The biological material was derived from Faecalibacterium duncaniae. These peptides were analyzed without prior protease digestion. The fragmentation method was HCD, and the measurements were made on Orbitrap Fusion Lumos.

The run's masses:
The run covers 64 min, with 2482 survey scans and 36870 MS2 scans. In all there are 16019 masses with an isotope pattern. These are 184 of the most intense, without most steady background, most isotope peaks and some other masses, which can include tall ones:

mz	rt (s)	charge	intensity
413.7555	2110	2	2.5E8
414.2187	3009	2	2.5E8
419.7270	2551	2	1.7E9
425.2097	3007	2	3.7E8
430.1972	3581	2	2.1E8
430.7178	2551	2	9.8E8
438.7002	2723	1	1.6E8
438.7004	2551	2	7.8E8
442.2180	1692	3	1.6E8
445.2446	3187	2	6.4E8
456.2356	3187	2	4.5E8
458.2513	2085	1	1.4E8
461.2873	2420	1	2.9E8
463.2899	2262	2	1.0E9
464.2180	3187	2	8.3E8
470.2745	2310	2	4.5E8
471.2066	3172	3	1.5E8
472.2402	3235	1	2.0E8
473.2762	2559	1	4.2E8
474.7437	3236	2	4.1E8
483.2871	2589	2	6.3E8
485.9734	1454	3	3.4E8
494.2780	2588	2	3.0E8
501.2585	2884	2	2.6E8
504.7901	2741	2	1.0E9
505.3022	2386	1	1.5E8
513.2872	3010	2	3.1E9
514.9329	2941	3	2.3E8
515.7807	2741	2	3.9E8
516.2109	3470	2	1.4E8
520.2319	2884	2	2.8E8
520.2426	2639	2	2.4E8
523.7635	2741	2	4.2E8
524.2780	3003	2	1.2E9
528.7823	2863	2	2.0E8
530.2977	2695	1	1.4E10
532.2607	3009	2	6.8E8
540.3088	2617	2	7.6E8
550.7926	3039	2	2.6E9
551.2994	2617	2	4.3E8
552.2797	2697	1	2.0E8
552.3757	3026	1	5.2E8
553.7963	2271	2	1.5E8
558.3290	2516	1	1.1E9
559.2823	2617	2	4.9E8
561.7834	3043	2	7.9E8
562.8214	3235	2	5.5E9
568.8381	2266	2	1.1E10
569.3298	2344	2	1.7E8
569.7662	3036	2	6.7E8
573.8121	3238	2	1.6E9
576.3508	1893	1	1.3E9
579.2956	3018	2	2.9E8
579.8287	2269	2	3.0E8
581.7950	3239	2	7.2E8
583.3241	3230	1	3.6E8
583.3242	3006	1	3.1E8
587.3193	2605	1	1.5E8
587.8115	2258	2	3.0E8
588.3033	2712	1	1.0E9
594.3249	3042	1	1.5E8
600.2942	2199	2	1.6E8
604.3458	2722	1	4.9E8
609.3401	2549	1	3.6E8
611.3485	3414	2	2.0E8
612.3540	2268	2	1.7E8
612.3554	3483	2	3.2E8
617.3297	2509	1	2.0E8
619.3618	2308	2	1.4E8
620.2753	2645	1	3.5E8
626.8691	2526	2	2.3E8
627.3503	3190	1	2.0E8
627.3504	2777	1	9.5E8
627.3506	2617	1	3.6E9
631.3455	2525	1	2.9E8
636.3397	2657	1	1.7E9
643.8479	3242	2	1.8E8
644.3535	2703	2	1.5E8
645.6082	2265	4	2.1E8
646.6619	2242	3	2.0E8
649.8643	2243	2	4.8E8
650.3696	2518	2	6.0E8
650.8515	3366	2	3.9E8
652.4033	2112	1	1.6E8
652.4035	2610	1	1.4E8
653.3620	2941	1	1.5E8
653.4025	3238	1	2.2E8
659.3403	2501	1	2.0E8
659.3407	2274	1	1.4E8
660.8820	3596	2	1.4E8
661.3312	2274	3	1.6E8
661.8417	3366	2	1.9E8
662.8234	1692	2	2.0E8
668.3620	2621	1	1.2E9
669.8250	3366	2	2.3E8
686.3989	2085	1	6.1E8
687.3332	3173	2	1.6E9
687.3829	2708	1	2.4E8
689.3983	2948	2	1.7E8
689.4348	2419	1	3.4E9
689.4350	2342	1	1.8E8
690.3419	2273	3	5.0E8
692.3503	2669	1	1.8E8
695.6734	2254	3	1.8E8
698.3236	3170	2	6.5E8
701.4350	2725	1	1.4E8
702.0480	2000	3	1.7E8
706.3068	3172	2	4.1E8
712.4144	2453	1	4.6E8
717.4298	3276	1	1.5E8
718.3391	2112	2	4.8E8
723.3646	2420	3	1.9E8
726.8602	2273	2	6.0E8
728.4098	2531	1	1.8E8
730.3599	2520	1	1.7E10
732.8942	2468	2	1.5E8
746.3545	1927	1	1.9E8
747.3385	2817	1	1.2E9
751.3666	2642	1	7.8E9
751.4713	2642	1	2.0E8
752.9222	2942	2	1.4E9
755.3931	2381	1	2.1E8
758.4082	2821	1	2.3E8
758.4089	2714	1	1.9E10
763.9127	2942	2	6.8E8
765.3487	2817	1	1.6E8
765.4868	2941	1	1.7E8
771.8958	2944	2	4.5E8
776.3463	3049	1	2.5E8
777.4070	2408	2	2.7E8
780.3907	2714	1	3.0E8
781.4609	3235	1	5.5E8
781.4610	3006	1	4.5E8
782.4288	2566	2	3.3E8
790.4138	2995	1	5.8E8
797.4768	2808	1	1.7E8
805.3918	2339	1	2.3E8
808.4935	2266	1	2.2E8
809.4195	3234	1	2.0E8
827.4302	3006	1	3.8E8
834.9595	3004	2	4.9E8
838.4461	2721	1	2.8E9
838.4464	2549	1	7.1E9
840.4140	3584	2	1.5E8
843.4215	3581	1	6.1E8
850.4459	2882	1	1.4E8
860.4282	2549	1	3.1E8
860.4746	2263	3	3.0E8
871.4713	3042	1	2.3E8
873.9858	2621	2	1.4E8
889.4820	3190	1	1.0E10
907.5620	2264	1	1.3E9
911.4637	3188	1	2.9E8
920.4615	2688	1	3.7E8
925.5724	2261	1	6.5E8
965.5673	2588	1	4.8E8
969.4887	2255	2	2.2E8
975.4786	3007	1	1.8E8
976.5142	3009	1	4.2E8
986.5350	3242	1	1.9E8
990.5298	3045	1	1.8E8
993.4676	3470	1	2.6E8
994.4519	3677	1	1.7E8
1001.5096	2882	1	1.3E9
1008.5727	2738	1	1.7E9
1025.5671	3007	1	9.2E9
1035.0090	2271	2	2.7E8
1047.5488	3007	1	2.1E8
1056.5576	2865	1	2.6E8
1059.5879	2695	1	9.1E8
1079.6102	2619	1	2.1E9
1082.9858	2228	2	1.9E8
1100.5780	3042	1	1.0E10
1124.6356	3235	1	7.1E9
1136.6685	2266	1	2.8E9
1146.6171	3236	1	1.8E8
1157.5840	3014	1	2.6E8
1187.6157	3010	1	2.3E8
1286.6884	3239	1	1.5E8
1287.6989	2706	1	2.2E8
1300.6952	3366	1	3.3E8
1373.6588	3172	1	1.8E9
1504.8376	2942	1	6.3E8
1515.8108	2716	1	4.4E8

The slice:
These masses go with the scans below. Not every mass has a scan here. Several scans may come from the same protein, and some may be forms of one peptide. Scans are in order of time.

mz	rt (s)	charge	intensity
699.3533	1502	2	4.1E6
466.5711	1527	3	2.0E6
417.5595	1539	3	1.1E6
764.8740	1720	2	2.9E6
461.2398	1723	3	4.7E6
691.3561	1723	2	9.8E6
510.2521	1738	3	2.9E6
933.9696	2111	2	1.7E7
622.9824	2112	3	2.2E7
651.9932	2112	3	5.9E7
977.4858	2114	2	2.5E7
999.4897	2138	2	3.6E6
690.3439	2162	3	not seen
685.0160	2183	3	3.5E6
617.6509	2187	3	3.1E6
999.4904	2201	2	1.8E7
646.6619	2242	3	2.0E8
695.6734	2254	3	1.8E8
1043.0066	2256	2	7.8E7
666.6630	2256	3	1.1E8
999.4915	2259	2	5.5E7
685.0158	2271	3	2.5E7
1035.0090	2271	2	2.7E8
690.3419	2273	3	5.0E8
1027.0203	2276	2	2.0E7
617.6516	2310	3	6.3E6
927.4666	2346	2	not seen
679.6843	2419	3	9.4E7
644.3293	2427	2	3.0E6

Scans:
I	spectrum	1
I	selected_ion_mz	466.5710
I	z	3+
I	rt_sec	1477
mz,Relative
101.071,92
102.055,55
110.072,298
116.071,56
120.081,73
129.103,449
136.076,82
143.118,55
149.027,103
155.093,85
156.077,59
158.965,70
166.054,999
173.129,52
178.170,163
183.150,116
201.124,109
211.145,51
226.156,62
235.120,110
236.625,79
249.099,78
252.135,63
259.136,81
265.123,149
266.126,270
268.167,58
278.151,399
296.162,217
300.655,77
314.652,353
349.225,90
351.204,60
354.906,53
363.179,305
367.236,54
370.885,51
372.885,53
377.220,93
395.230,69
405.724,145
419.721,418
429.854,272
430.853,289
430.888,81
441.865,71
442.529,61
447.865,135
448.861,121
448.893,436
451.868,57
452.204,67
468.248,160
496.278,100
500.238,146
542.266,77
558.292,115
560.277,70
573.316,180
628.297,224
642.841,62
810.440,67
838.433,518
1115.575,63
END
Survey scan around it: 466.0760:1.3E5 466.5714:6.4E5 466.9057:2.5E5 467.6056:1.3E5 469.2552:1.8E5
Peak labels: 166.054 y(1) +M[Oxidation], 265.123 y(2) +V, 560.277 y(5) +PPT, 266.126 b(2) +HQ, 363.179 b(3) +P, 500.238 b(4) +H, 628.297 b(5) +Q, 314.652 b(5) 2+, 838.433 b(7) +PL, 419.721 b(7) 2+, 468.248 b(8) 2+ +P, 102.055 y(1)-CH4SO, 201.124 y(2)-CH4SO, 496.278 y(5)-CH4SO, 542.266 y(5)-H2O, 249.099 b(2)-NH3, 1115.575 b(10)-H2O, 558.292 b(10)-H2O 2+, 810.440 a(7), 183.150 internal PL-CO, 211.145 internal PL, 235.120 internal PH, 278.151 internal PPT-H2O, 296.162 internal PPT, 395.230 internal PPTV, 573.316 internal PHQPL, 101.071 imm. Q, 110.072 imm. H
Candidate: HQPHQPLPPTVM[Oxidation] (confidence 0.99)

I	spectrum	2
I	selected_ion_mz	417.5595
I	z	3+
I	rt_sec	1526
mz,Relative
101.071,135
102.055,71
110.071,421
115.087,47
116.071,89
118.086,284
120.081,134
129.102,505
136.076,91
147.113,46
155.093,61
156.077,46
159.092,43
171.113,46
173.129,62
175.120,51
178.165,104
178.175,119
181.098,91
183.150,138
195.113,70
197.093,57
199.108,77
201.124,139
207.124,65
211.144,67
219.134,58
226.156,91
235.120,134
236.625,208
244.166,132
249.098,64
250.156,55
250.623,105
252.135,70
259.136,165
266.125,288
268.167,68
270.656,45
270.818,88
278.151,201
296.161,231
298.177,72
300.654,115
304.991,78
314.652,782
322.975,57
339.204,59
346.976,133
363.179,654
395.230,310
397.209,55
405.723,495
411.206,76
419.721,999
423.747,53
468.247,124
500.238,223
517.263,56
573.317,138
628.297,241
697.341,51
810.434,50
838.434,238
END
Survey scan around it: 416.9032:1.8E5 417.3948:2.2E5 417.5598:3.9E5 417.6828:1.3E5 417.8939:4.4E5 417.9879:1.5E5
Against scan 1, this peptide measures about 147.03 Da lighter. Recurring here: that scan's b(2), b(3), b(4), b(5), b(5) 2+, b(7), b(7) 2+ and b(8) 2+. Moved by the same mass: scan 1's y(2) to 118.086 (y(1) here).
Peak labels: 118.086 y(1) +V, 219.134 y(2) +T, 266.125 b(2) +HQ, 363.179 b(3) +P, 500.238 b(4) +H, 250.623 b(4) 2+, 628.297 b(5) +Q, 314.652 b(5) 2+, 838.434 b(7) +PL, 419.721 b(7) 2+, 468.247 b(8) 2+ +P, 201.124 y(2)-H2O, 298.177 y(3)-H2O, 395.230 y(4)-H2O, 249.098 b(2)-NH3, 411.206 b(7)-NH3 2+, 810.434 a(7), 171.113 internal PT-CO, 181.098 internal PT-H2O, 183.150 internal PL-CO, 195.113 internal PP, 199.108 internal PT, 207.124 internal PH-CO, 211.144 internal PL, 235.120 internal PH, 278.151 internal PPT-H2O, 296.161 internal PPT, 339.204 internal QPL, 573.317 internal PHQPL, 101.071 imm. Q, 110.071 imm. H
Candidate: HQPHQPLPPTV (confidence 0.99)

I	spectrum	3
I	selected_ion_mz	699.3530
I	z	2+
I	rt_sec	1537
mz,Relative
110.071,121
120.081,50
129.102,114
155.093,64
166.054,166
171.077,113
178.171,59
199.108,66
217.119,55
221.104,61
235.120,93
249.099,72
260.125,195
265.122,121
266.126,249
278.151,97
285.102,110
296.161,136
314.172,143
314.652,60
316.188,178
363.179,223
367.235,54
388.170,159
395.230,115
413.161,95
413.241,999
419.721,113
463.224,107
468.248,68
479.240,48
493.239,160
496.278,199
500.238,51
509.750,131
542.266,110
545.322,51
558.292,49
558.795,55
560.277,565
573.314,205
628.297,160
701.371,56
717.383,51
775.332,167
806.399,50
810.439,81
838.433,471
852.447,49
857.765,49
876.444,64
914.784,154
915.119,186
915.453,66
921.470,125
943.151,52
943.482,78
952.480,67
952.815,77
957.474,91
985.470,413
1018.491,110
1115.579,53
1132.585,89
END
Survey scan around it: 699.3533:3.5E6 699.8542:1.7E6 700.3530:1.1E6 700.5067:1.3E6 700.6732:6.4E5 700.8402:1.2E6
Same neutral mass as scan 1, at another charge. Shared peaks include scan 1's b(4), b(5), b(7), b(7) 2+, b(8) 2+, y(1), y(2) and y(5).
Peak labels: 166.054 y(1) +M[Oxidation], 265.122 y(2) +V, 463.224 y(4) +PT, 560.277 y(5) +P, 1132.585 y(10), 266.126 b(2) +HQ, 363.179 b(3) +P, 500.238 b(4) +H, 628.297 b(5) +Q, 838.433 b(7) +PL, 419.721 b(7) 2+, 468.248 b(8) 2+ +P, 496.278 y(5)-CH4SO, 542.266 y(5)-H2O, 249.099 b(2)-NH3, 1115.579 b(10)-H2O, 558.292 b(10)-H2O 2+, 810.439 a(7), 278.151 internal PPT-H2O, 296.161 internal PPT, 395.230 internal PPTV, 573.314 internal PHQPL, 110.071 imm. H, 558.795 b(10)-H2O 2+ isotope
Candidate: HQPHQPLPPTVM[Oxidation] (confidence 0.99)

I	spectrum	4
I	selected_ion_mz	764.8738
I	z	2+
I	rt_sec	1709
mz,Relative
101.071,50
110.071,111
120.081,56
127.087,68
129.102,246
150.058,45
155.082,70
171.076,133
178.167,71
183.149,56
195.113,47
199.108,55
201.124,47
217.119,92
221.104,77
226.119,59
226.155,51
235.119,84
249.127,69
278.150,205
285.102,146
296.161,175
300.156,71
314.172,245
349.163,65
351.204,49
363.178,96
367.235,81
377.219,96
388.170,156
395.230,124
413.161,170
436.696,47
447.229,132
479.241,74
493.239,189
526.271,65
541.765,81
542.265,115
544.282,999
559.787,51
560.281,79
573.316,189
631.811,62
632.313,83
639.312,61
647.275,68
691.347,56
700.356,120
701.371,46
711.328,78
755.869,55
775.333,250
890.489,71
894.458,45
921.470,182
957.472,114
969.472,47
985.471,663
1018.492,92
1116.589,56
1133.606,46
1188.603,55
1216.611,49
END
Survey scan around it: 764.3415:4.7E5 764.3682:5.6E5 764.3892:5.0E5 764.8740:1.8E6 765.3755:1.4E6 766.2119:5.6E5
Peak labels: 150.058 y(1) +M, 249.127 y(2) +V, 447.229 y(4) +PT, 544.282 y(5) +P, 1116.589 y(10), 285.102 b(2) +M[Oxidation]H, 413.161 b(3) +Q, 647.275 b(5) +PH, 775.333 b(6) +Q, 388.170 b(6) 2+, 436.696 b(7) 2+ +P, 985.471 b(8) +L, 493.239 b(8) 2+, 541.765 b(9) 2+ +P, 526.271 y(5)-H2O, 221.104 b(2)-CH4SO, 349.163 b(3)-CH4SO, 921.470 b(8)-CH4SO, 631.811 b(11)-H2O 2+, 957.472 a(8), 755.869 precursor-H2O 2+, 195.113 internal PP, 199.108 internal PT, 201.124 internal TV, 226.119 internal QP, 235.119 internal PH, 278.150 internal PPT-H2O, 296.161 internal PPT, 363.178 internal HQP, 395.230 internal PPTV, 573.316 internal PHQPL, 101.071 imm. Q, 110.071 imm. H, 632.313 b(11)-H2O 2+ isotope
Candidate: M[Oxidation]HQPHQPLPPTVM (confidence 0.99)

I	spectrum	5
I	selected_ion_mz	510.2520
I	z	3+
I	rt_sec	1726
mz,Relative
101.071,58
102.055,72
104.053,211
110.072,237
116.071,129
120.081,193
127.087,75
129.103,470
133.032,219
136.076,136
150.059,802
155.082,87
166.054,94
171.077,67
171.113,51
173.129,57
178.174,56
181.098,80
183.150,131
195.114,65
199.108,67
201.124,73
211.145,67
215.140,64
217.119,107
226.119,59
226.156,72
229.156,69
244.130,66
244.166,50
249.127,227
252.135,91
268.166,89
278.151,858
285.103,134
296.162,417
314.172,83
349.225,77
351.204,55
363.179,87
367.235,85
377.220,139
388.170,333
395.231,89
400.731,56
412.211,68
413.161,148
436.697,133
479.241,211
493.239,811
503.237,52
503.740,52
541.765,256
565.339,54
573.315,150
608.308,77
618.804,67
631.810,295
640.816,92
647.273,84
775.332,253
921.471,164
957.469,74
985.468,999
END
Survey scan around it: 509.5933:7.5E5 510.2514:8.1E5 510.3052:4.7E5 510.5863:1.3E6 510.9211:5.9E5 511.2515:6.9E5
The same neutral mass as scan 4, at another charge and at about the same time. Recurring here: scan 4's b(6), b(6) 2+, b(7) 2+, b(8), b(8) 2+, b(9) 2+, y(1) and y(2).
Peak labels: 150.059 y(1) +M, 249.127 y(2) +V, 285.103 b(2) +M[Oxidation]H, 413.161 b(3) +Q, 647.273 b(5) +PH, 775.332 b(6) +Q, 388.170 b(6) 2+, 436.697 b(7) 2+ +P, 985.468 b(8) +L, 493.239 b(8) 2+, 541.765 b(9) 2+ +P, 640.816 b(11) 2+ +PT, 921.471 b(8)-CH4SO, 631.810 b(11)-H2O 2+, 957.469 a(8), 171.113 internal PT-CO, 173.129 internal TV-CO, 181.098 internal PT-H2O, 183.150 internal PL-CO, 195.114 internal PP, 199.108 internal PT, 201.124 internal TV, 211.145 internal PL, 226.119 internal QP, 278.151 internal PPT-H2O, 296.162 internal PPT, 363.179 internal HQP, 395.231 internal PPTV, 573.315 internal PHQPL, 101.071 imm. Q, 104.053 imm. M, 110.072 imm. H
Candidate: M[Oxidation]HQPHQPLPPTVM (confidence 0.98)

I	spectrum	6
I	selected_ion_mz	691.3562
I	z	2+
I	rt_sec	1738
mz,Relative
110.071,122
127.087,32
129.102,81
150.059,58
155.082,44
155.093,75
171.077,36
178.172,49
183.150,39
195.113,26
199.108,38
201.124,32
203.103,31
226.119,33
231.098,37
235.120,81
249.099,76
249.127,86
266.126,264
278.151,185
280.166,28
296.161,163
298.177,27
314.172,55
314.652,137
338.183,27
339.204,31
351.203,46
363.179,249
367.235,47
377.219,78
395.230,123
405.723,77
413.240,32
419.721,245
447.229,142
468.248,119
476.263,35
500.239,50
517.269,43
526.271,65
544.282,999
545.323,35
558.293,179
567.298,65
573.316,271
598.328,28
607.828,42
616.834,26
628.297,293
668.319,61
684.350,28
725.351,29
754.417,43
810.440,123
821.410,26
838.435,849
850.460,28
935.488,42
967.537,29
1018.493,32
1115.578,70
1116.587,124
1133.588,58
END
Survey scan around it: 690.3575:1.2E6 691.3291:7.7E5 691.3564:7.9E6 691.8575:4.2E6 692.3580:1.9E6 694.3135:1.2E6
Relative to scan 1, the neutral mass is about 15.99 Da lighter. Recurring here: scan 1's b(2), b(3), b(4), b(5), b(7), b(7) 2+ and b(8) 2+. Shifted by that mass: scan 1's y(1) to 150.059, y(2) to 249.127, y(5) to 544.282.
Peak labels: 150.059 y(1) +M, 249.127 y(2) +V, 447.229 y(4) +PT, 544.282 y(5) +P, 754.417 y(7) +PL, 1116.587 y(10) +PHQ, 266.126 b(2) +HQ, 363.179 b(3) +P, 500.239 b(4) +H, 628.297 b(5) +Q, 725.351 b(6) +P, 838.435 b(7) +L, 419.721 b(7) 2+, 935.488 b(8) +P, 468.248 b(8) 2+, 1133.588 b(10) +PT, 567.298 b(10) 2+, 616.834 b(11) 2+ +V, 526.271 y(5)-H2O, 249.099 b(2)-NH3, 821.410 b(7)-NH3, 1115.578 b(10)-H2O, 558.293 b(10)-H2O 2+, 607.828 b(11)-H2O 2+, 810.440 a(7), 195.113 internal PP, 199.108 internal PT, 201.124 internal TV, 226.119 internal QP, 235.120 internal PH, 278.151 internal PPT-H2O, 280.166 internal PTV-H2O, 296.161 internal PPT, 298.177 internal PTV, 339.204 internal QPL, 395.230 internal PPTV, 476.263 internal HQPL, 573.316 internal PHQPL, 110.071 imm. H
Candidate: HQPHQPLPPTVM (confidence 0.99)

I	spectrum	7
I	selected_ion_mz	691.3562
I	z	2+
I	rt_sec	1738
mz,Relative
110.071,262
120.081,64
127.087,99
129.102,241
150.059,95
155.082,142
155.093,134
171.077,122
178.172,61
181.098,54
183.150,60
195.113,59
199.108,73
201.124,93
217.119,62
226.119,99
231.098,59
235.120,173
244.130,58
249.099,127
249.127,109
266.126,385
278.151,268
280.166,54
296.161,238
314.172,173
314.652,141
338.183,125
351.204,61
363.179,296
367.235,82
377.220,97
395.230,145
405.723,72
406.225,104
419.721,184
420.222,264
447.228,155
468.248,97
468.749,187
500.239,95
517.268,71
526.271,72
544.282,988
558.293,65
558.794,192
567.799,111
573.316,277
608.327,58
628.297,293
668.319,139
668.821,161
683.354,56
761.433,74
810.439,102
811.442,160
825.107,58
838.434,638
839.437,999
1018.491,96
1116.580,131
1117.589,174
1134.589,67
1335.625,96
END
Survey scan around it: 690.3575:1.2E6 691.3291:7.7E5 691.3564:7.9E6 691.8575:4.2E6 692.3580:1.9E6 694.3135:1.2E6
Same precursor as scan 6 and at about the same time. Shared peaks include that scan's b(7), b(7) 2+, b(8) 2+, y(1), y(2), y(4), y(5) and y(10).
Peak labels: 150.059 y(1) +M, 249.127 y(2) +V, 447.228 y(4) +PT, 544.282 y(5) +P, 1116.580 y(10), 558.794 y(10) 2+, 266.126 b(2) +HQ, 363.179 b(3) +P, 500.239 b(4) +H, 628.297 b(5) +Q, 838.434 b(7) +PL, 419.721 b(7) 2+, 468.248 b(8) 2+ +P, 526.271 y(5)-H2O, 249.099 b(2)-NH3, 558.293 b(10)-H2O 2+, 810.439 a(7), 181.098 internal PT-H2O, 195.113 internal PP, 199.108 internal PT, 201.124 internal TV, 226.119 internal QP, 235.120 internal PH, 278.151 internal PPT-H2O, 296.161 internal PPT, 395.230 internal PPTV, 573.316 internal PHQPL, 110.071 imm. H, 1117.589 y(10) isotope
Candidate: HQPHQPLPPTVM (confidence 0.99)

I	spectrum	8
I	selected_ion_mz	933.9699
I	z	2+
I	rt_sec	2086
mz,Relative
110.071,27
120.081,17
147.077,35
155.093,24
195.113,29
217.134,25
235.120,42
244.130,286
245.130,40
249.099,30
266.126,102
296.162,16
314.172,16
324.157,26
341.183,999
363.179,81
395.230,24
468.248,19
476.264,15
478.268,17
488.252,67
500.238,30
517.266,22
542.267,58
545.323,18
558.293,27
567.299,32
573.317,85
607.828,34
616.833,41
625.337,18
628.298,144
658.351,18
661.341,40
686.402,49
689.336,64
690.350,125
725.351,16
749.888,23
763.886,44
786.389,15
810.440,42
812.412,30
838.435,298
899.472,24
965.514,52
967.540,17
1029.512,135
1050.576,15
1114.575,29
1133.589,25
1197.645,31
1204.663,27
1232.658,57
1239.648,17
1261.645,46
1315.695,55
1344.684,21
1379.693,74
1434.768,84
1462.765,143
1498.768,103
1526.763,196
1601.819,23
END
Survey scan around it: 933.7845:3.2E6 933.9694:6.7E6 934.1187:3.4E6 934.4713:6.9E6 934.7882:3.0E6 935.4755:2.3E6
Compared with scan 3, this peptide measures about 469.23 Da heavier. Shared peaks include that scan's b(2), b(3), b(4), b(5), b(7) and b(8) 2+. Shifted by that mass: that scan's y(5) to 1029.512 (y(9) here), y(10) to 1601.819 (y(14) here).
Peak labels: 147.077 y(1) +Q, 244.130 y(2) +P, 341.183 y(3) +P, 488.252 y(4) +F, 1029.512 y(9), 1239.648 y(11) +PL, 1601.819 y(14) +PHQ, 266.126 b(2) +HQ, 363.179 b(3) +P, 500.238 b(4) +H, 628.298 b(5) +Q, 725.351 b(6) +P, 838.435 b(7) +L, 468.248 b(8) 2+ +P, 1133.589 b(10) +PT, 567.299 b(10) 2+, 1232.658 b(11) +V, 616.833 b(11) 2+, 1379.693 b(12) +M[Oxidation], 690.350 b(12) 2+, 1526.763 b(13) +F, 763.886 b(13) 2+, 812.412 b(14) 2+ +P, 324.157 y(3)-NH3, 965.514 y(9)-CH4SO, 249.099 b(2)-NH3, 558.293 b(10)-H2O 2+, 607.828 b(11)-H2O 2+, 1315.695 b(12)-CH4SO, 1462.765 b(13)-CH4SO, 810.440 a(7), 1204.663 a(11), 1498.768 a(13), 195.113 internal PP, 217.134 internal FP-CO, 235.120 internal PH, 245.130 internal FP, 296.162 internal PPT, 395.230 internal PPTV, 476.264 internal HQPL, 542.267 internal PPTVM[Oxidation], 573.317 internal PHQPL, 689.336 internal PPTVM[Oxidation]F, 110.071 imm. H, 120.081 imm. F
Candidate: HQPHQPLPPTVM[Oxidation]FPPQ (confidence 0.99)

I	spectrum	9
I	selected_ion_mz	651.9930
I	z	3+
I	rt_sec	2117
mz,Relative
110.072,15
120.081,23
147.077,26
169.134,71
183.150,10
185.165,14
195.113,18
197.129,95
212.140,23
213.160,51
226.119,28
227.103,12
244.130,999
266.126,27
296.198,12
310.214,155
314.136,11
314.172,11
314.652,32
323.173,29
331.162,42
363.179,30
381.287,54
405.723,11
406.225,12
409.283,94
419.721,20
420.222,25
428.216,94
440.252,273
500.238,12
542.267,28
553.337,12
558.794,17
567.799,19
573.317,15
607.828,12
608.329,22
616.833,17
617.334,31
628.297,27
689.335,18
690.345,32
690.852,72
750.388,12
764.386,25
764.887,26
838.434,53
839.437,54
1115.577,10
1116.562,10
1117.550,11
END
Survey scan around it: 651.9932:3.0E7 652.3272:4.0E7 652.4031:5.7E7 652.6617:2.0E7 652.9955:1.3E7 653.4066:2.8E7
Relative to scan 8, the neutral mass is about 87.03 Da heavier. Shared peaks include scan 8's b(2), b(3), b(4), b(5), b(7), b(11) 2+ and b(12) 2+. Shifted by that mass: that scan's y(2) to 331.162 (y(3) here), y(3) to 428.216 (y(4) here).
Peak labels: 331.162 y(3) +PQS, 428.216 y(4) +P, 266.126 b(2) +HQ, 363.179 b(3) +P, 500.238 b(4) +H, 628.297 b(5) +Q, 314.652 b(5) 2+, 838.434 b(7) +PL, 419.721 b(7) 2+, 616.833 b(11) 2+, 690.345 b(12) 2+ +M[Oxidation], 314.136 y(3)-NH3, 1115.577 b(10)-H2O, 1116.562 b(10)-NH3, 607.828 b(11)-H2O 2+, 110.072 imm. H, 120.081 imm. F, 839.437 b(7) isotope
Candidate: HQPHQPLPPTVM[Oxidation]FPPQS (confidence 0.99)

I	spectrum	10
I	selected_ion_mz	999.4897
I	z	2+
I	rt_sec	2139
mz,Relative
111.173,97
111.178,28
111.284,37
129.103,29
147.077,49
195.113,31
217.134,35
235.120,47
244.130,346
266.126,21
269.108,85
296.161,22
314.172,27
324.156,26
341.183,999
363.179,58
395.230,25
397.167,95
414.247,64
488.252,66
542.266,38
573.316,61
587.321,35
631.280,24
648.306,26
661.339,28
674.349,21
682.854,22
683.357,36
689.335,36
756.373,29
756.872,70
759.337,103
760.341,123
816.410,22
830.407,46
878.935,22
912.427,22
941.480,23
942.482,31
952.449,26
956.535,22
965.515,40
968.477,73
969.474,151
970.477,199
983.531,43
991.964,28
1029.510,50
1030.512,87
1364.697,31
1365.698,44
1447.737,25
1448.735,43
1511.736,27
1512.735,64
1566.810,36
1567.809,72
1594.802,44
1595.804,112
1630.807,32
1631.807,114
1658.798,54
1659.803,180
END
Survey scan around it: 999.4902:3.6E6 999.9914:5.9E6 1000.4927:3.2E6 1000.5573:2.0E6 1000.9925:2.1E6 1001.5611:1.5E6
Relative to scan 8, the neutral mass is about 131.04 Da heavier. The peaks in common include scan 8's y(1), y(2), y(3), y(4) and y(9). Shifted by that mass: that scan's b(2) to 397.167 (b(3) here), b(4) to 631.280 (b(5) here), b(5) to 759.337 (b(6) here), b(7) to 969.474 (b(8) here).
Peak labels: 147.077 y(1) +Q, 244.130 y(2) +P, 341.183 y(3) +P, 488.252 y(4) +F, 1029.510 y(9), 269.108 b(2) +MH, 397.167 b(3) +Q, 631.280 b(5) +PH, 759.337 b(6) +Q, 969.474 b(8) +PL, 324.156 y(3)-NH3, 965.515 y(9)-CH4SO, 952.449 b(8)-NH3, 941.480 a(8), 195.113 internal PP, 235.120 internal PH, 266.126 internal HQ, 296.161 internal PPT, 363.179 internal HQP, 395.230 internal PPTV, 542.266 internal PPTVM[Oxidation], 573.316 internal PHQPL, 689.335 internal PPTVM[Oxidation]F
Candidate: MHQPHQPLPPTVM[Oxidation]FPPQ (confidence 0.98)

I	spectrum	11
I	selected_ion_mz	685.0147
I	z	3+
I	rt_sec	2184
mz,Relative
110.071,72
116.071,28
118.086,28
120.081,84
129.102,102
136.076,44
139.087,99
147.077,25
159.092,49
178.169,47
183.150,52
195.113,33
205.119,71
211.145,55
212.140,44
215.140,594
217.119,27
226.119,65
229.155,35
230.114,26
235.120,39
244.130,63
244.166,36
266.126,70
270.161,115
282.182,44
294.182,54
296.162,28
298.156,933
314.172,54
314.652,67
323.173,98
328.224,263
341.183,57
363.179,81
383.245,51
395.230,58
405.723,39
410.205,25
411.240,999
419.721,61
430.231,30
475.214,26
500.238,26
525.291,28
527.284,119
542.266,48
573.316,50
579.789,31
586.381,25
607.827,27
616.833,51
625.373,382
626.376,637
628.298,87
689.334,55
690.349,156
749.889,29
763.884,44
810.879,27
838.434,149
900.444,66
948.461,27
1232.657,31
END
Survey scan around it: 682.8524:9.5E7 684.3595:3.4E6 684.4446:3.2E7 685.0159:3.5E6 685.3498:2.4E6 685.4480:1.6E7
Relative to scan 9, the neutral mass is about 99.07 Da heavier. The peaks in common include scan 9's b(3), b(4), b(5), b(5) 2+, b(7), b(7) 2+, b(11) 2+ and b(12) 2+. Moved by the same mass: that scan's y(3) to 430.231 (y(4) here), y(4) to 527.284 (y(5) here).
Peak labels: 118.086 y(1) +V, 205.119 y(2) +S, 430.231 y(4) +PQ, 527.284 y(5) +P, 266.126 b(2) +HQ, 363.179 b(3) +P, 500.238 b(4) +H, 628.298 b(5) +Q, 314.652 b(5) 2+, 838.434 b(7) +PL, 419.721 b(7) 2+, 1232.657 b(11), 616.833 b(11) 2+, 690.349 b(12) 2+ +M[Oxidation], 763.884 b(13) 2+ +F, 607.827 b(11)-H2O 2+, 110.071 imm. H, 120.081 imm. F
Candidate: HQPHQPLPPTVM[Oxidation]FPPQSV (confidence 0.99)

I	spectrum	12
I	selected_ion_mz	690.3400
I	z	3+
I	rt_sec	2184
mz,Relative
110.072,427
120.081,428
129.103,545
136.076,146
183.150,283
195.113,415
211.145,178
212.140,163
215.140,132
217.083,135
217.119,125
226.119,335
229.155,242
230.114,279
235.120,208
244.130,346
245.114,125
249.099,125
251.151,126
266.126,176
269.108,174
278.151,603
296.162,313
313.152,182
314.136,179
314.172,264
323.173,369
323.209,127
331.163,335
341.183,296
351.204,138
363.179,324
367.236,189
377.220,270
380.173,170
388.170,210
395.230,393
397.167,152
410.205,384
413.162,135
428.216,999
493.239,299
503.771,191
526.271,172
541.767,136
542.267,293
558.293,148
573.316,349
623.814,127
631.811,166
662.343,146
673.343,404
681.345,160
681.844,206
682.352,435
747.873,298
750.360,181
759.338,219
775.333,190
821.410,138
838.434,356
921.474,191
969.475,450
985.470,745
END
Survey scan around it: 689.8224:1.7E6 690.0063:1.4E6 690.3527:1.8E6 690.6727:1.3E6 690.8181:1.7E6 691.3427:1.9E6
Relative to scan 10, this peptide measures about 71.03 Da heavier. The peaks in common include that scan's b(2), b(3), b(6) and b(8).
Peak labels: 331.163 y(3) +PQS, 428.216 y(4) +P, 558.293 y(15) 3+, 269.108 b(2) +MH, 397.167 b(3) +Q, 759.338 b(6) +PHQ, 380.173 b(6) 2+, 969.475 b(8) +PL, 682.352 b(12) 2+, 747.873 b(13) 2+ +M, 821.410 b(14) 2+ +F, 217.083 y(2)-NH3, 313.152 y(3)-H2O, 314.136 y(3)-NH3, 410.205 y(4)-H2O, 623.814 b(11)-H2O 2+, 673.343 b(12)-H2O 2+, 278.151 internal PPT-H2O, 296.162 internal PPT, 323.173 internal PPQ, 363.179 internal HQP, 395.230 internal PPTV, 526.271 internal PPTVM, 573.316 internal PHQPL, 110.072 imm. H, 120.081 imm. F
Candidate: MHQPHQPLPPTVMFPPQS (confidence 0.90)

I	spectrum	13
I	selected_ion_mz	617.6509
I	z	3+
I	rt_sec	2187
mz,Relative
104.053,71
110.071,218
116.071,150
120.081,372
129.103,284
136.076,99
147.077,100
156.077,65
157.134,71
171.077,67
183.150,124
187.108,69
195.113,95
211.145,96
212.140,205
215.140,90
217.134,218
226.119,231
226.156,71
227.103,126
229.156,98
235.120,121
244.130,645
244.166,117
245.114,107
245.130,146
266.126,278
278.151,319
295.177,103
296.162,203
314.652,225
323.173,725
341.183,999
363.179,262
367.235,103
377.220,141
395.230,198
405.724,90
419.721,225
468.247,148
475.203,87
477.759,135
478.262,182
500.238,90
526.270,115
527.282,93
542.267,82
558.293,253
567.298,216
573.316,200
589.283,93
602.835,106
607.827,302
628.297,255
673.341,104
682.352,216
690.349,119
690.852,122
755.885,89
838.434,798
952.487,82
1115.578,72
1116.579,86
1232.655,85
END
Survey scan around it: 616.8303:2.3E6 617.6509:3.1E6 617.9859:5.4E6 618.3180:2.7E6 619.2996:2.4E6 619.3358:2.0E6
Against scan 8, the neutral mass is about 15.99 Da lighter. Shared peaks include scan 8's b(5), b(7), b(8) 2+, b(10) 2+, b(11), y(1), y(2) and y(3). Shifted by that mass, divided by the ion's charge: scan 8's b(12) 2+ to 682.352, b(13) 2+ to 755.885.
Peak labels: 147.077 y(1) +Q, 244.130 y(2) +P, 341.183 y(3) +P, 266.126 b(2) +HQ, 363.179 b(3) +P, 500.238 b(4) +H, 628.297 b(5) +Q, 314.652 b(5) 2+, 838.434 b(7) +PL, 419.721 b(7) 2+, 468.247 b(8) 2+ +P, 567.298 b(10) 2+ +PT, 1232.655 b(11) +V, 682.352 b(12) 2+ +M, 755.885 b(13) 2+ +F, 226.119 y(2)-H2O, 227.103 y(2)-NH3, 323.173 y(3)-H2O, 1115.578 b(10)-H2O, 558.293 b(10)-H2O 2+, 607.827 b(11)-H2O 2+, 673.341 b(12)-H2O 2+, 183.150 internal PL-CO, 195.113 internal PP, 211.145 internal PL, 217.134 internal FP-CO, 235.120 internal PH, 245.130 internal FP, 278.151 internal PPT-H2O, 296.162 internal PPT, 395.230 internal PPTV, 526.270 internal PPTVM, 573.316 internal PHQPL, 104.053 imm. M, 110.071 imm. H, 120.081 imm. F, 1116.579 b(10)-H2O isotope
Candidate: HQPHQPLPPTVMFPPQ (confidence 0.99)

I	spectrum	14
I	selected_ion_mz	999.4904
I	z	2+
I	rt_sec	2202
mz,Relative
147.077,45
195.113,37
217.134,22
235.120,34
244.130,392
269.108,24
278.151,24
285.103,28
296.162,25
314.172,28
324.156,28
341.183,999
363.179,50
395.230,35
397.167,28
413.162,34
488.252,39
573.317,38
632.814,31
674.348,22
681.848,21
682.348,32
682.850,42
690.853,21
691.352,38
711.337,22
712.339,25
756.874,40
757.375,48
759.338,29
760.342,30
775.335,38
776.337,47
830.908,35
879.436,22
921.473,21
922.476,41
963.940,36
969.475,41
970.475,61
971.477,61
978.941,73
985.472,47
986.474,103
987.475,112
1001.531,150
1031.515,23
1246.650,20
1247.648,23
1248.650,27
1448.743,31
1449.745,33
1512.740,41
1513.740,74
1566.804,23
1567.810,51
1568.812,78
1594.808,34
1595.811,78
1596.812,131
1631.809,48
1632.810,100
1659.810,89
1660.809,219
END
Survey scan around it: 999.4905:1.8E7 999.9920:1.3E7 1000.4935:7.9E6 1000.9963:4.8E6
Same precursor as scan 10. Shared peaks include scan 10's b(2), b(3), b(6), b(8), y(1), y(2), y(3) and y(4).
Peak labels: 147.077 y(1) +Q, 244.130 y(2) +P, 341.183 y(3) +P, 488.252 y(4) +F, 269.108 b(2) +MH, 397.167 b(3) +Q, 759.338 b(6) +PHQ, 969.475 b(8) +PL, 632.814 b(11) 2+ +PPT, 682.348 b(12) 2+ +V, 324.156 y(3)-NH3, 278.151 internal PPT-H2O, 296.162 internal PPT, 363.179 internal HQP, 395.230 internal PPTV, 573.317 internal PHQPL, 682.850 b(12) 2+ isotope
Candidate: MHQPHQPLPPTVM[Oxidation]FPPQ (confidence 0.80) / M[Oxidation]HQPHQPLPPTVMFPPQ (confidence 0.20)

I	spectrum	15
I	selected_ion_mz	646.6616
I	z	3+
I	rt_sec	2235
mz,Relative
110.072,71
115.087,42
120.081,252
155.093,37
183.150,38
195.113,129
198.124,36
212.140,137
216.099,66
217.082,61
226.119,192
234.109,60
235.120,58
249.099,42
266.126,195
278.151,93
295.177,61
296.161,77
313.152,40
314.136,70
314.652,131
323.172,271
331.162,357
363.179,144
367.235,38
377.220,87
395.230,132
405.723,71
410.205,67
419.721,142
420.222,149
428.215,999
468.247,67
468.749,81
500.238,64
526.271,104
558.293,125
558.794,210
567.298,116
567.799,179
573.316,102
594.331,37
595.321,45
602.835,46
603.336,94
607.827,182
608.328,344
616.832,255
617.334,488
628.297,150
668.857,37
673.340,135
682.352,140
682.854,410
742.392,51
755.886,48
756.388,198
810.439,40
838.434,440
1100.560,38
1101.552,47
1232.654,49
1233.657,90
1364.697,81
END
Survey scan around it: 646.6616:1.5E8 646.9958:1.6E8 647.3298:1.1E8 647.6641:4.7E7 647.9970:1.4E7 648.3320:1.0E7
Compared with scan 9, this peptide measures about 15.99 Da lighter. Recurring here: that scan's b(4), b(5), b(5) 2+, b(7), b(7) 2+, b(11) 2+, y(3) and y(4). Shifted by that mass, divided by the ion's charge: scan 9's b(12) 2+ to 682.352.
Peak labels: 234.109 y(2) +QS, 331.162 y(3) +P, 428.215 y(4) +P, 266.126 b(2) +HQ, 363.179 b(3) +P, 500.238 b(4) +H, 628.297 b(5) +Q, 314.652 b(5) 2+, 838.434 b(7) +PL, 419.721 b(7) 2+, 468.247 b(8) 2+ +P, 567.298 b(10) 2+ +PT, 1232.654 b(11) +V, 616.832 b(11) 2+, 682.352 b(12) 2+ +M, 755.886 b(13) 2+ +F, 216.099 y(2)-H2O, 217.082 y(2)-NH3, 313.152 y(3)-H2O, 314.136 y(3)-NH3, 410.205 y(4)-H2O, 249.099 b(2)-NH3, 558.293 b(10)-H2O 2+, 607.827 b(11)-H2O 2+, 810.439 a(7), 195.113 internal PP, 198.124 internal QP-CO, 226.119 internal QP, 235.120 internal PH, 278.151 internal PPT-H2O, 296.161 internal PPT, 323.172 internal PPQ, 395.230 internal PPTV, 526.271 internal PPTVM, 573.316 internal PHQPL, 673.340 internal PPTVMF, 110.072 imm. H, 120.081 imm. F, 420.222 b(7) 2+ isotope
Candidate: HQPHQPLPPTVMFPPQS (confidence 0.99)

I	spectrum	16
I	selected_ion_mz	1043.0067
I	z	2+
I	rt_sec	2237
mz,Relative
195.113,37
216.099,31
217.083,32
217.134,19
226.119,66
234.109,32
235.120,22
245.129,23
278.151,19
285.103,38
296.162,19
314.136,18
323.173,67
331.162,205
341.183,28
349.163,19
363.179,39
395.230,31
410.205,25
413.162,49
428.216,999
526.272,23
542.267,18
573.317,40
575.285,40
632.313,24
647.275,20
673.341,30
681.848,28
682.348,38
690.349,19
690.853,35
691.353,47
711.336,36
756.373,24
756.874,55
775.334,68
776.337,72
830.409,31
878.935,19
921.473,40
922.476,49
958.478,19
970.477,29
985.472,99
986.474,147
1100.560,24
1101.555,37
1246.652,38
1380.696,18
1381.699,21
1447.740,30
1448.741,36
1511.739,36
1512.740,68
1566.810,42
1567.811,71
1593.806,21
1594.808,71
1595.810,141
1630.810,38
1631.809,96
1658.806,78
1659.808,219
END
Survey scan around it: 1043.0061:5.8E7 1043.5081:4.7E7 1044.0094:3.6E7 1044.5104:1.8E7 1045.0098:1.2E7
Against scan 12, the neutral mass is about 16.00 Da heavier. Shared peaks include scan 12's y(3) and y(4). Shifted by that mass, divided by the ion's charge: scan 12's b(2) to 285.103, b(3) to 413.162, b(6) to 775.334, b(8) to 985.472, b(12) 2+ to 690.349.
Peak labels: 234.109 y(2) +QS, 331.162 y(3) +P, 428.216 y(4) +P, 575.285 y(5) +F, 285.103 b(2) +M[Oxidation]H, 413.162 b(3) +Q, 647.275 b(5) +PH, 775.334 b(6) +Q, 985.472 b(8) +PL, 690.349 b(12) 2+, 216.099 y(2)-H2O, 217.083 y(2)-NH3, 314.136 y(3)-NH3, 410.205 y(4)-H2O, 986.474 y(9)-NH3, 349.163 b(3)-CH4SO, 711.336 b(6)-CH4SO, 921.473 b(8)-CH4SO, 1593.806 b(14)-CH4SO, 195.113 internal PP, 217.134 internal FP-CO, 226.119 internal QP, 235.120 internal PH, 245.129 internal FP, 278.151 internal PPT-H2O, 296.162 internal PPT, 323.173 internal PPQ, 363.179 internal HQP, 395.230 internal PPTV, 526.272 internal PPTVM, 573.317 internal PHQPL, 673.341 internal PPTVMF
Candidate: M[Oxidation]HQPHQPLPPTVMFPPQS (confidence 0.99)

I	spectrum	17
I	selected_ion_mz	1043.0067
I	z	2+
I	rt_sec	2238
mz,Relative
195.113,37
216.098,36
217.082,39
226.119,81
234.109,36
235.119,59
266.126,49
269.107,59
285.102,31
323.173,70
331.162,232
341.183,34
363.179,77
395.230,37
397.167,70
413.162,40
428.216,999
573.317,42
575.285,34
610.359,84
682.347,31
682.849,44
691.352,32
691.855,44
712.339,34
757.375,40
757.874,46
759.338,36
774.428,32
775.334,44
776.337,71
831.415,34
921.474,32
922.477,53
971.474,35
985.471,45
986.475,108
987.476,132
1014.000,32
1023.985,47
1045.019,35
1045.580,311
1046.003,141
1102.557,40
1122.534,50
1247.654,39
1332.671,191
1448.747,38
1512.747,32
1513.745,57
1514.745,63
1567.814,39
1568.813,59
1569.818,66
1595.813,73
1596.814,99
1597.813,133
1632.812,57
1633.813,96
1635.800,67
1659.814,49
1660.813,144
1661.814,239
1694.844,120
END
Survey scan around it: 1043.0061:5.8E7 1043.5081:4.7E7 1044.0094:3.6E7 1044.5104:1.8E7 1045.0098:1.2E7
The same precursor as scan 16 and at about the same time. Recurring here: scan 16's b(2), b(3), b(6), b(8), y(2), y(3), y(4) and y(5).
Peak labels: 234.109 y(2) +QS, 331.162 y(3) +P, 428.216 y(4) +P, 575.285 y(5) +F, 285.102 b(2) +M[Oxidation]H, 413.162 b(3) +Q, 775.334 b(6) +PHQ, 985.471 b(8) +PL, 216.098 y(2)-H2O, 217.082 y(2)-NH3, 986.475 y(9)-NH3, 921.474 b(8)-CH4SO, 323.173 internal PPQ, 363.179 internal HQP, 395.230 internal PPTV, 573.317 internal PHQPL, 987.476 y(9)-NH3 isotope
Candidate: M[Oxidation]HQPHQPLPPTVMFPPQS (confidence 0.75) / MHQPHQPLPPTVM[Oxidation]FPPQS (confidence 0.15)

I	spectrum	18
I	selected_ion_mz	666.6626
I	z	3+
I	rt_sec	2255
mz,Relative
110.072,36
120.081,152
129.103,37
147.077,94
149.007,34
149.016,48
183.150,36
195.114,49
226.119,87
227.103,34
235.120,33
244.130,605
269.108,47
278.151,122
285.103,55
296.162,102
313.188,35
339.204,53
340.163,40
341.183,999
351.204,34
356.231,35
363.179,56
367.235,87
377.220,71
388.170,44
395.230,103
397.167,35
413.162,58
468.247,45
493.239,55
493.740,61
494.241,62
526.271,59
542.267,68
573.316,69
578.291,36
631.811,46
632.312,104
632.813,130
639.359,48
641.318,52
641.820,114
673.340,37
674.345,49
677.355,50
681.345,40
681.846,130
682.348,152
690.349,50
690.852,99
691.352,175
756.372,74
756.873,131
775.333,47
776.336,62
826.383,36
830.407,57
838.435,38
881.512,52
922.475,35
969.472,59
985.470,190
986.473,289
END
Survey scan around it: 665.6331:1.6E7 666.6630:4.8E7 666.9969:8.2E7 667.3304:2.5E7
The same neutral mass as scan 10, in a different charge state, but 2 min later. A modification may sit on another residue here, which would move the fragments between the two sites. The peaks in common include scan 10's y(1), y(2) and y(3).
Peak labels: 147.077 y(1) +Q, 244.130 y(2) +P, 341.183 y(3) +P, 285.103 b(2) +M[Oxidation]H, 413.162 b(3) +Q, 775.333 b(6) +PHQ, 388.170 b(6) 2+, 985.470 b(8) +PL, 493.239 b(8) 2+, 690.349 b(12) 2+, 226.119 y(2)-H2O, 227.103 y(2)-NH3, 631.811 b(11)-H2O 2+, 681.345 b(12)-H2O 2+, 195.114 internal PP, 235.120 internal PH, 278.151 internal PPT-H2O, 296.162 internal PPT, 339.204 internal QPL, 363.179 internal HQP, 395.230 internal PPTV, 526.271 internal PPTVM, 573.316 internal PHQPL, 673.340 internal PPTVMF, 110.072 imm. H, 120.081 imm. F, 493.740 b(8) 2+ isotope, 494.241 b(8) 2+ 2nd isotope
Candidate: M[Oxidation]HQPHQPLPPTVMFPPQ (confidence 0.95)

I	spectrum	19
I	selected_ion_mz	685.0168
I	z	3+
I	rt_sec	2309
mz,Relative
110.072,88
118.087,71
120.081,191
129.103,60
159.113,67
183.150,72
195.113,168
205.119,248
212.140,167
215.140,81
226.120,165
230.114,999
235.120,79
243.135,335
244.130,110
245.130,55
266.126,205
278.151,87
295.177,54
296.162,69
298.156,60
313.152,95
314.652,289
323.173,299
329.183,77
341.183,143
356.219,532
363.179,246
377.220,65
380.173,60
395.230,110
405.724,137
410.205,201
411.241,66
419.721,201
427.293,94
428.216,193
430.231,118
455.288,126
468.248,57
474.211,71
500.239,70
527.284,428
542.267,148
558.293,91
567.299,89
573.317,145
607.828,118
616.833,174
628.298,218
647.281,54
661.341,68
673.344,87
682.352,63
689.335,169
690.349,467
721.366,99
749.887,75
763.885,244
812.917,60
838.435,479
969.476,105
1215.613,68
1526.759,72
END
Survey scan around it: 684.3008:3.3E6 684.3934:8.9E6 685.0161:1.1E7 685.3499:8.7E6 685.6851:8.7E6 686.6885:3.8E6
Same precursor as scan 11, but 2 min later. Recurring here: scan 11's b(7) 2+, b(11) 2+, b(12) 2+, b(13) 2+, y(1), y(2), y(4) and y(5).
Peak labels: 118.087 y(1) +V, 205.119 y(2) +S, 430.231 y(4) +PQ, 527.284 y(5) +P, 1215.613 y(11), 266.126 b(2) +HQ, 363.179 b(3) +P, 500.239 b(4) +H, 628.298 b(5) +Q, 314.652 b(5) 2+, 838.435 b(7) +PL, 419.721 b(7) 2+, 468.248 b(8) 2+ +P, 567.299 b(10) 2+ +PT, 616.833 b(11) 2+ +V, 690.349 b(12) 2+ +M[Oxidation], 1526.759 b(13) +F, 763.885 b(13) 2+, 558.293 b(10)-H2O 2+, 607.828 b(11)-H2O 2+, 195.113 internal PP, 226.120 internal QP, 235.120 internal PH, 245.130 internal FP, 278.151 internal PPT-H2O, 296.162 internal PPT, 313.152 internal PQS, 323.173 internal PPQ, 395.230 internal PPTV, 410.205 internal PPQS, 542.267 internal PPTVM[Oxidation], 573.317 internal PHQPL, 689.335 internal PPTVM[Oxidation]F, 110.072 imm. H, 120.081 imm. F
Candidate: HQPHQPLPPTVM[Oxidation]FPPQSV (confidence 0.99)

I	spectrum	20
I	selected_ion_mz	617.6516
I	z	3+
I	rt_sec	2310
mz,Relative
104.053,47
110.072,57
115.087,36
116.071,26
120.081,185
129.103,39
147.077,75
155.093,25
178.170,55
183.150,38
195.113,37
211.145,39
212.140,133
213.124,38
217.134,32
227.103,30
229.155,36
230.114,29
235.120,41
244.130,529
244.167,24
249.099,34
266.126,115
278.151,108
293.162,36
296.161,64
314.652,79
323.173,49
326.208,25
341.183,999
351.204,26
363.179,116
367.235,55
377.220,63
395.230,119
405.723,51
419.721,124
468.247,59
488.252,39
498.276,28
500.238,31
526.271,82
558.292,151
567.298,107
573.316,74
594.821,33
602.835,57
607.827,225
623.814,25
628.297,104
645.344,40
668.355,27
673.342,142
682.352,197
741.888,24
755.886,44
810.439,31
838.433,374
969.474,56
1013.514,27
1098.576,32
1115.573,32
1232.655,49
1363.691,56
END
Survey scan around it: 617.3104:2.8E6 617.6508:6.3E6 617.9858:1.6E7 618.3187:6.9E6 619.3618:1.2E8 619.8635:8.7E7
The same precursor as scan 13, but 2 min later. The peaks in common include scan 13's b(8) 2+, b(10) 2+, b(11), b(12) 2+, b(13) 2+, y(1), y(2) and y(3).
Peak labels: 147.077 y(1) +Q, 244.130 y(2) +P, 341.183 y(3) +P, 488.252 y(4) +F, 1013.514 y(9), 266.126 b(2) +HQ, 363.179 b(3) +P, 500.238 b(4) +H, 628.297 b(5) +Q, 314.652 b(5) 2+, 838.433 b(7) +PL, 419.721 b(7) 2+, 468.247 b(8) 2+ +P, 567.298 b(10) 2+ +PT, 1232.655 b(11) +V, 1363.691 b(12) +M, 682.352 b(12) 2+, 755.886 b(13) 2+ +F, 227.103 y(2)-NH3, 323.173 y(3)-H2O, 249.099 b(2)-NH3, 1115.573 b(10)-H2O, 558.292 b(10)-H2O 2+, 607.827 b(11)-H2O 2+, 673.342 b(12)-H2O 2+, 810.439 a(7), 183.150 internal PL-CO, 195.113 internal PP, 211.145 internal PL, 235.120 internal PH, 278.151 internal PPT-H2O, 296.161 internal PPT, 395.230 internal PPTV, 526.271 internal PPTVM, 573.316 internal PHQPL, 104.053 imm. M, 110.072 imm. H, 120.081 imm. F
Candidate: HQPHQPLPPTVMFPPQ (confidence 0.99)

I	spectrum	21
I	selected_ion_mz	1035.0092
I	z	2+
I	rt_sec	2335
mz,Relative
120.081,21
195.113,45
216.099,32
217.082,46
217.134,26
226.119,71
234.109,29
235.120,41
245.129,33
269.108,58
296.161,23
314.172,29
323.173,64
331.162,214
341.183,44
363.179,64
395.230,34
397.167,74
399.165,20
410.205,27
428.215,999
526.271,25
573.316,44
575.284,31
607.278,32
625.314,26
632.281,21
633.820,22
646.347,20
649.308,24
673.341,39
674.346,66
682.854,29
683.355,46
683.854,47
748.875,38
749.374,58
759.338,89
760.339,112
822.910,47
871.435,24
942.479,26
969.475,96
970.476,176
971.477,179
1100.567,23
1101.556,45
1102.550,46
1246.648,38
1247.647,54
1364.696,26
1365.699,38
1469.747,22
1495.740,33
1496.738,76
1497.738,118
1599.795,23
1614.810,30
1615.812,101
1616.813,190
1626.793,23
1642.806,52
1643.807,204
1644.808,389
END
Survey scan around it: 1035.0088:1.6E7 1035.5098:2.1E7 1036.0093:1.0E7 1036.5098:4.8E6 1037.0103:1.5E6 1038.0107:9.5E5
The same neutral mass as scan 12, at another charge, but 3 min later. Recurring here: that scan's b(2), b(3), b(6), b(8), y(3) and y(4).
Peak labels: 234.109 y(2) +QS, 331.162 y(3) +P, 428.215 y(4) +P, 575.284 y(5) +F, 269.108 b(2) +MH, 397.167 b(3) +Q, 759.338 b(6) +PHQ, 969.475 b(8) +PL, 216.099 y(2)-H2O, 217.082 y(2)-NH3, 410.205 y(4)-H2O, 673.341 b(12)-H2O 2+, 296.161 internal PPT, 323.173 internal PPQ, 363.179 internal HQP, 395.230 internal PPTV, 526.271 internal PPTVM, 573.316 internal PHQPL, 120.081 imm. F
Candidate: MHQPHQPLPPTVMFPPQS (confidence 0.90)

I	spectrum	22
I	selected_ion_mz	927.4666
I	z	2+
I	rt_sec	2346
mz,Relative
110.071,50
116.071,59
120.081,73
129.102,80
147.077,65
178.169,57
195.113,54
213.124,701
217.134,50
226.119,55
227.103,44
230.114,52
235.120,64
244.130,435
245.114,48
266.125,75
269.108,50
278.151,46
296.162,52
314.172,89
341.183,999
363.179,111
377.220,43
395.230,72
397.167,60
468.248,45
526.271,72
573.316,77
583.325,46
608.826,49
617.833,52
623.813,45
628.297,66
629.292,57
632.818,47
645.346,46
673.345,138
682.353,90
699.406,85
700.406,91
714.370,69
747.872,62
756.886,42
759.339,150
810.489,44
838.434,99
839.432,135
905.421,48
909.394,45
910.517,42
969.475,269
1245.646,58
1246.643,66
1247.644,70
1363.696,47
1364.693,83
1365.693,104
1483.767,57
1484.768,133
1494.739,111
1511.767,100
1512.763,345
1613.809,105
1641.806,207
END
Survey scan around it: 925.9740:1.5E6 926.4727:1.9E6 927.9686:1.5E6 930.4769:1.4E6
Compared with scan 12, the neutral mass is about 215.08 Da lighter. Shared peaks include that scan's b(2), b(3), b(6), b(8), b(12) 2+ and b(13) 2+.
Peak labels: 116.071 y(1) +P, 213.124 y(2) +P, 269.108 b(2) +MH, 397.167 b(3) +Q, 759.339 b(6) +PHQ, 969.475 b(8) +PL, 632.818 b(11) 2+ +PPT, 1363.696 b(12) +V, 682.353 b(12) 2+, 1494.739 b(13) +M, 747.872 b(13) 2+, 1641.806 b(14) +F, 195.113 y(2)-H2O, 673.345 y(6)-H2O, 623.813 b(11)-H2O 2+, 1613.809 a(14), 278.151 internal PPT-H2O, 296.162 internal PPT, 363.179 internal HQP, 395.230 internal PPTV, 526.271 internal PPTVM, 573.316 internal PHQPL, 110.071 imm. H, 120.081 imm. F
Candidate: MHQPHQPLPPTVMFPP (confidence 0.99)

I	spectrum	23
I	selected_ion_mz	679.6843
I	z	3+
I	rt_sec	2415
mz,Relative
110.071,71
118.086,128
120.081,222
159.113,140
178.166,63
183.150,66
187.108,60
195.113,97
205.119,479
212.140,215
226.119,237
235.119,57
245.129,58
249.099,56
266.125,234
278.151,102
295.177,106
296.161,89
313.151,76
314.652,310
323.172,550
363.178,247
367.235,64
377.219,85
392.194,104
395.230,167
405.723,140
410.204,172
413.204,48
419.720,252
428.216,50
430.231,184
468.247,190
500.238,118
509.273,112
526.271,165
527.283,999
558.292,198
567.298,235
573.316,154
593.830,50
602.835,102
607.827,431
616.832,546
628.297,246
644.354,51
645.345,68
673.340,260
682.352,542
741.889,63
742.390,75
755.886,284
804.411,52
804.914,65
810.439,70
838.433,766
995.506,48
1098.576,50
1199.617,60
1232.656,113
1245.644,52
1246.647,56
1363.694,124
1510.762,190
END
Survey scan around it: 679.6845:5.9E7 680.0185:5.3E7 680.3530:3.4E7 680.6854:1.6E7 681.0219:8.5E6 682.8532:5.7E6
Compared with scan 11, this peptide measures about 15.99 Da lighter. The peaks in common include scan 11's b(7), b(7) 2+, b(11), b(11) 2+, y(1), y(2), y(4) and y(5). Shifted by that mass, divided by the ion's charge: that scan's b(12) 2+ to 682.352, b(13) 2+ to 755.886.
Peak labels: 118.086 y(1) +V, 205.119 y(2) +S, 430.231 y(4) +PQ, 527.283 y(5) +P, 1199.617 y(11), 266.125 b(2) +HQ, 363.178 b(3) +P, 500.238 b(4) +H, 628.297 b(5) +Q, 314.652 b(5) 2+, 838.433 b(7) +PL, 419.720 b(7) 2+, 468.247 b(8) 2+ +P, 567.298 b(10) 2+ +PT, 1232.656 b(11) +V, 616.832 b(11) 2+, 1363.694 b(12) +M, 682.352 b(12) 2+, 1510.762 b(13) +F, 755.886 b(13) 2+, 804.411 b(14) 2+ +P, 187.108 y(2)-H2O, 413.204 y(4)-NH3, 509.273 y(5)-H2O, 249.099 b(2)-NH3, 558.292 b(10)-H2O 2+, 607.827 b(11)-H2O 2+, 810.439 a(7), 195.113 internal PP, 226.119 internal QP, 235.119 internal PH, 245.129 internal FP, 278.151 internal PPT-H2O, 296.161 internal PPT, 313.151 internal PQS, 323.172 internal PPQ, 395.230 internal PPTV, 410.204 internal PPQS, 526.271 internal PPTVM, 573.316 internal PHQPL, 673.340 internal PPTVMF, 110.071 imm. H, 120.081 imm. F, 804.914 b(14) 2+ isotope
Candidate: HQPHQPLPPTVMFPPQSV (confidence 0.99)

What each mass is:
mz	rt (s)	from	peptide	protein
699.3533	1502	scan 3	HQPHQPLPPTVM[Oxidation]	CSN2 of Bos taurus, a contaminant
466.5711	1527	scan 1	HQPHQPLPPTVM[Oxidation]	CSN2 of Bos taurus, a contaminant
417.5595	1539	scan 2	HQPHQPLPPTV	CSN2 of Bos taurus, a contaminant
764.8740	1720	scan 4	M[Oxidation]HQPHQPLPPTVM	CSN2 of Bos taurus, a contaminant
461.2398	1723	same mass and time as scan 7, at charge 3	HQPHQPLPPTVM	CSN2 of Bos taurus, a contaminant
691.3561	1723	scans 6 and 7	HQPHQPLPPTVM	CSN2 of Bos taurus, a contaminant
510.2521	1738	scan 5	M[Oxidation]HQPHQPLPPTVM	CSN2 of Bos taurus, a contaminant
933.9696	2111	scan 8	HQPHQPLPPTVM[Oxidation]FPPQ	CSN2 of Bos taurus, a contaminant
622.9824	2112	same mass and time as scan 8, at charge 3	HQPHQPLPPTVM[Oxidation]FPPQ	CSN2 of Bos taurus, a contaminant
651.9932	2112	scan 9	HQPHQPLPPTVM[Oxidation]FPPQS	CSN2 of Bos taurus, a contaminant
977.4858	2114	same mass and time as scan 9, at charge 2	HQPHQPLPPTVM[Oxidation]FPPQS	CSN2 of Bos taurus, a contaminant
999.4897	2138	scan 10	MHQPHQPLPPTVM[Oxidation]FPPQ	CSN2 of Bos taurus, a contaminant
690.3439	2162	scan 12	MHQPHQPLPPTVMFPPQS	CSN2 of Bos taurus, a contaminant
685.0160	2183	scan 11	HQPHQPLPPTVM[Oxidation]FPPQSV	CSN2 of Bos taurus, a contaminant
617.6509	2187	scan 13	HQPHQPLPPTVMFPPQ	CSN2 of Bos taurus, a contaminant
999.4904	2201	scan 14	MHQPHQPLPPTVM[Oxidation]FPPQ (site uncertain)	CSN2 of Bos taurus, a contaminant
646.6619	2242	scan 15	HQPHQPLPPTVMFPPQS	CSN2 of Bos taurus, a contaminant
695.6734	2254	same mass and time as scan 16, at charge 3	M[Oxidation]HQPHQPLPPTVMFPPQS	CSN2 of Bos taurus, a contaminant
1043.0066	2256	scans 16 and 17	M[Oxidation]HQPHQPLPPTVMFPPQS	CSN2 of Bos taurus, a contaminant
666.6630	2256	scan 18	M[Oxidation]HQPHQPLPPTVMFPPQ	CSN2 of Bos taurus, a contaminant
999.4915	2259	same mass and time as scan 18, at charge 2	M[Oxidation]HQPHQPLPPTVMFPPQ	CSN2 of Bos taurus, a contaminant
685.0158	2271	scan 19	HQPHQPLPPTVM[Oxidation]FPPQSV	CSN2 of Bos taurus, a contaminant
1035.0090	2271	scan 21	MHQPHQPLPPTVMFPPQS	CSN2 of Bos taurus, a contaminant
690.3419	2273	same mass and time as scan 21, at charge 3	MHQPHQPLPPTVMFPPQS	CSN2 of Bos taurus, a contaminant
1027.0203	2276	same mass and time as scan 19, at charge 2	HQPHQPLPPTVM[Oxidation]FPPQSV	CSN2 of Bos taurus, a contaminant
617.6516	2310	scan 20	HQPHQPLPPTVMFPPQ	CSN2 of Bos taurus, a contaminant
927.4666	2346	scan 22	MHQPHQPLPPTVMFPP	CSN2 of Bos taurus, a contaminant
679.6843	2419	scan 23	HQPHQPLPPTVMFPPQSV	CSN2 of Bos taurus, a contaminant
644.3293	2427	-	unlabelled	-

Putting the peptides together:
- Scans 1, 2, 3, 4, 5, 6, 7, 8, 9, 10, 11, 12, 13, 14, 15, 16, 17, 18, 19, 20, 21, 22 and 23: 9 peptides of Beta-casein (CSN2, P02666, Bos taurus), a common contaminant. These scans cover residues 159-177 of its 224 residues.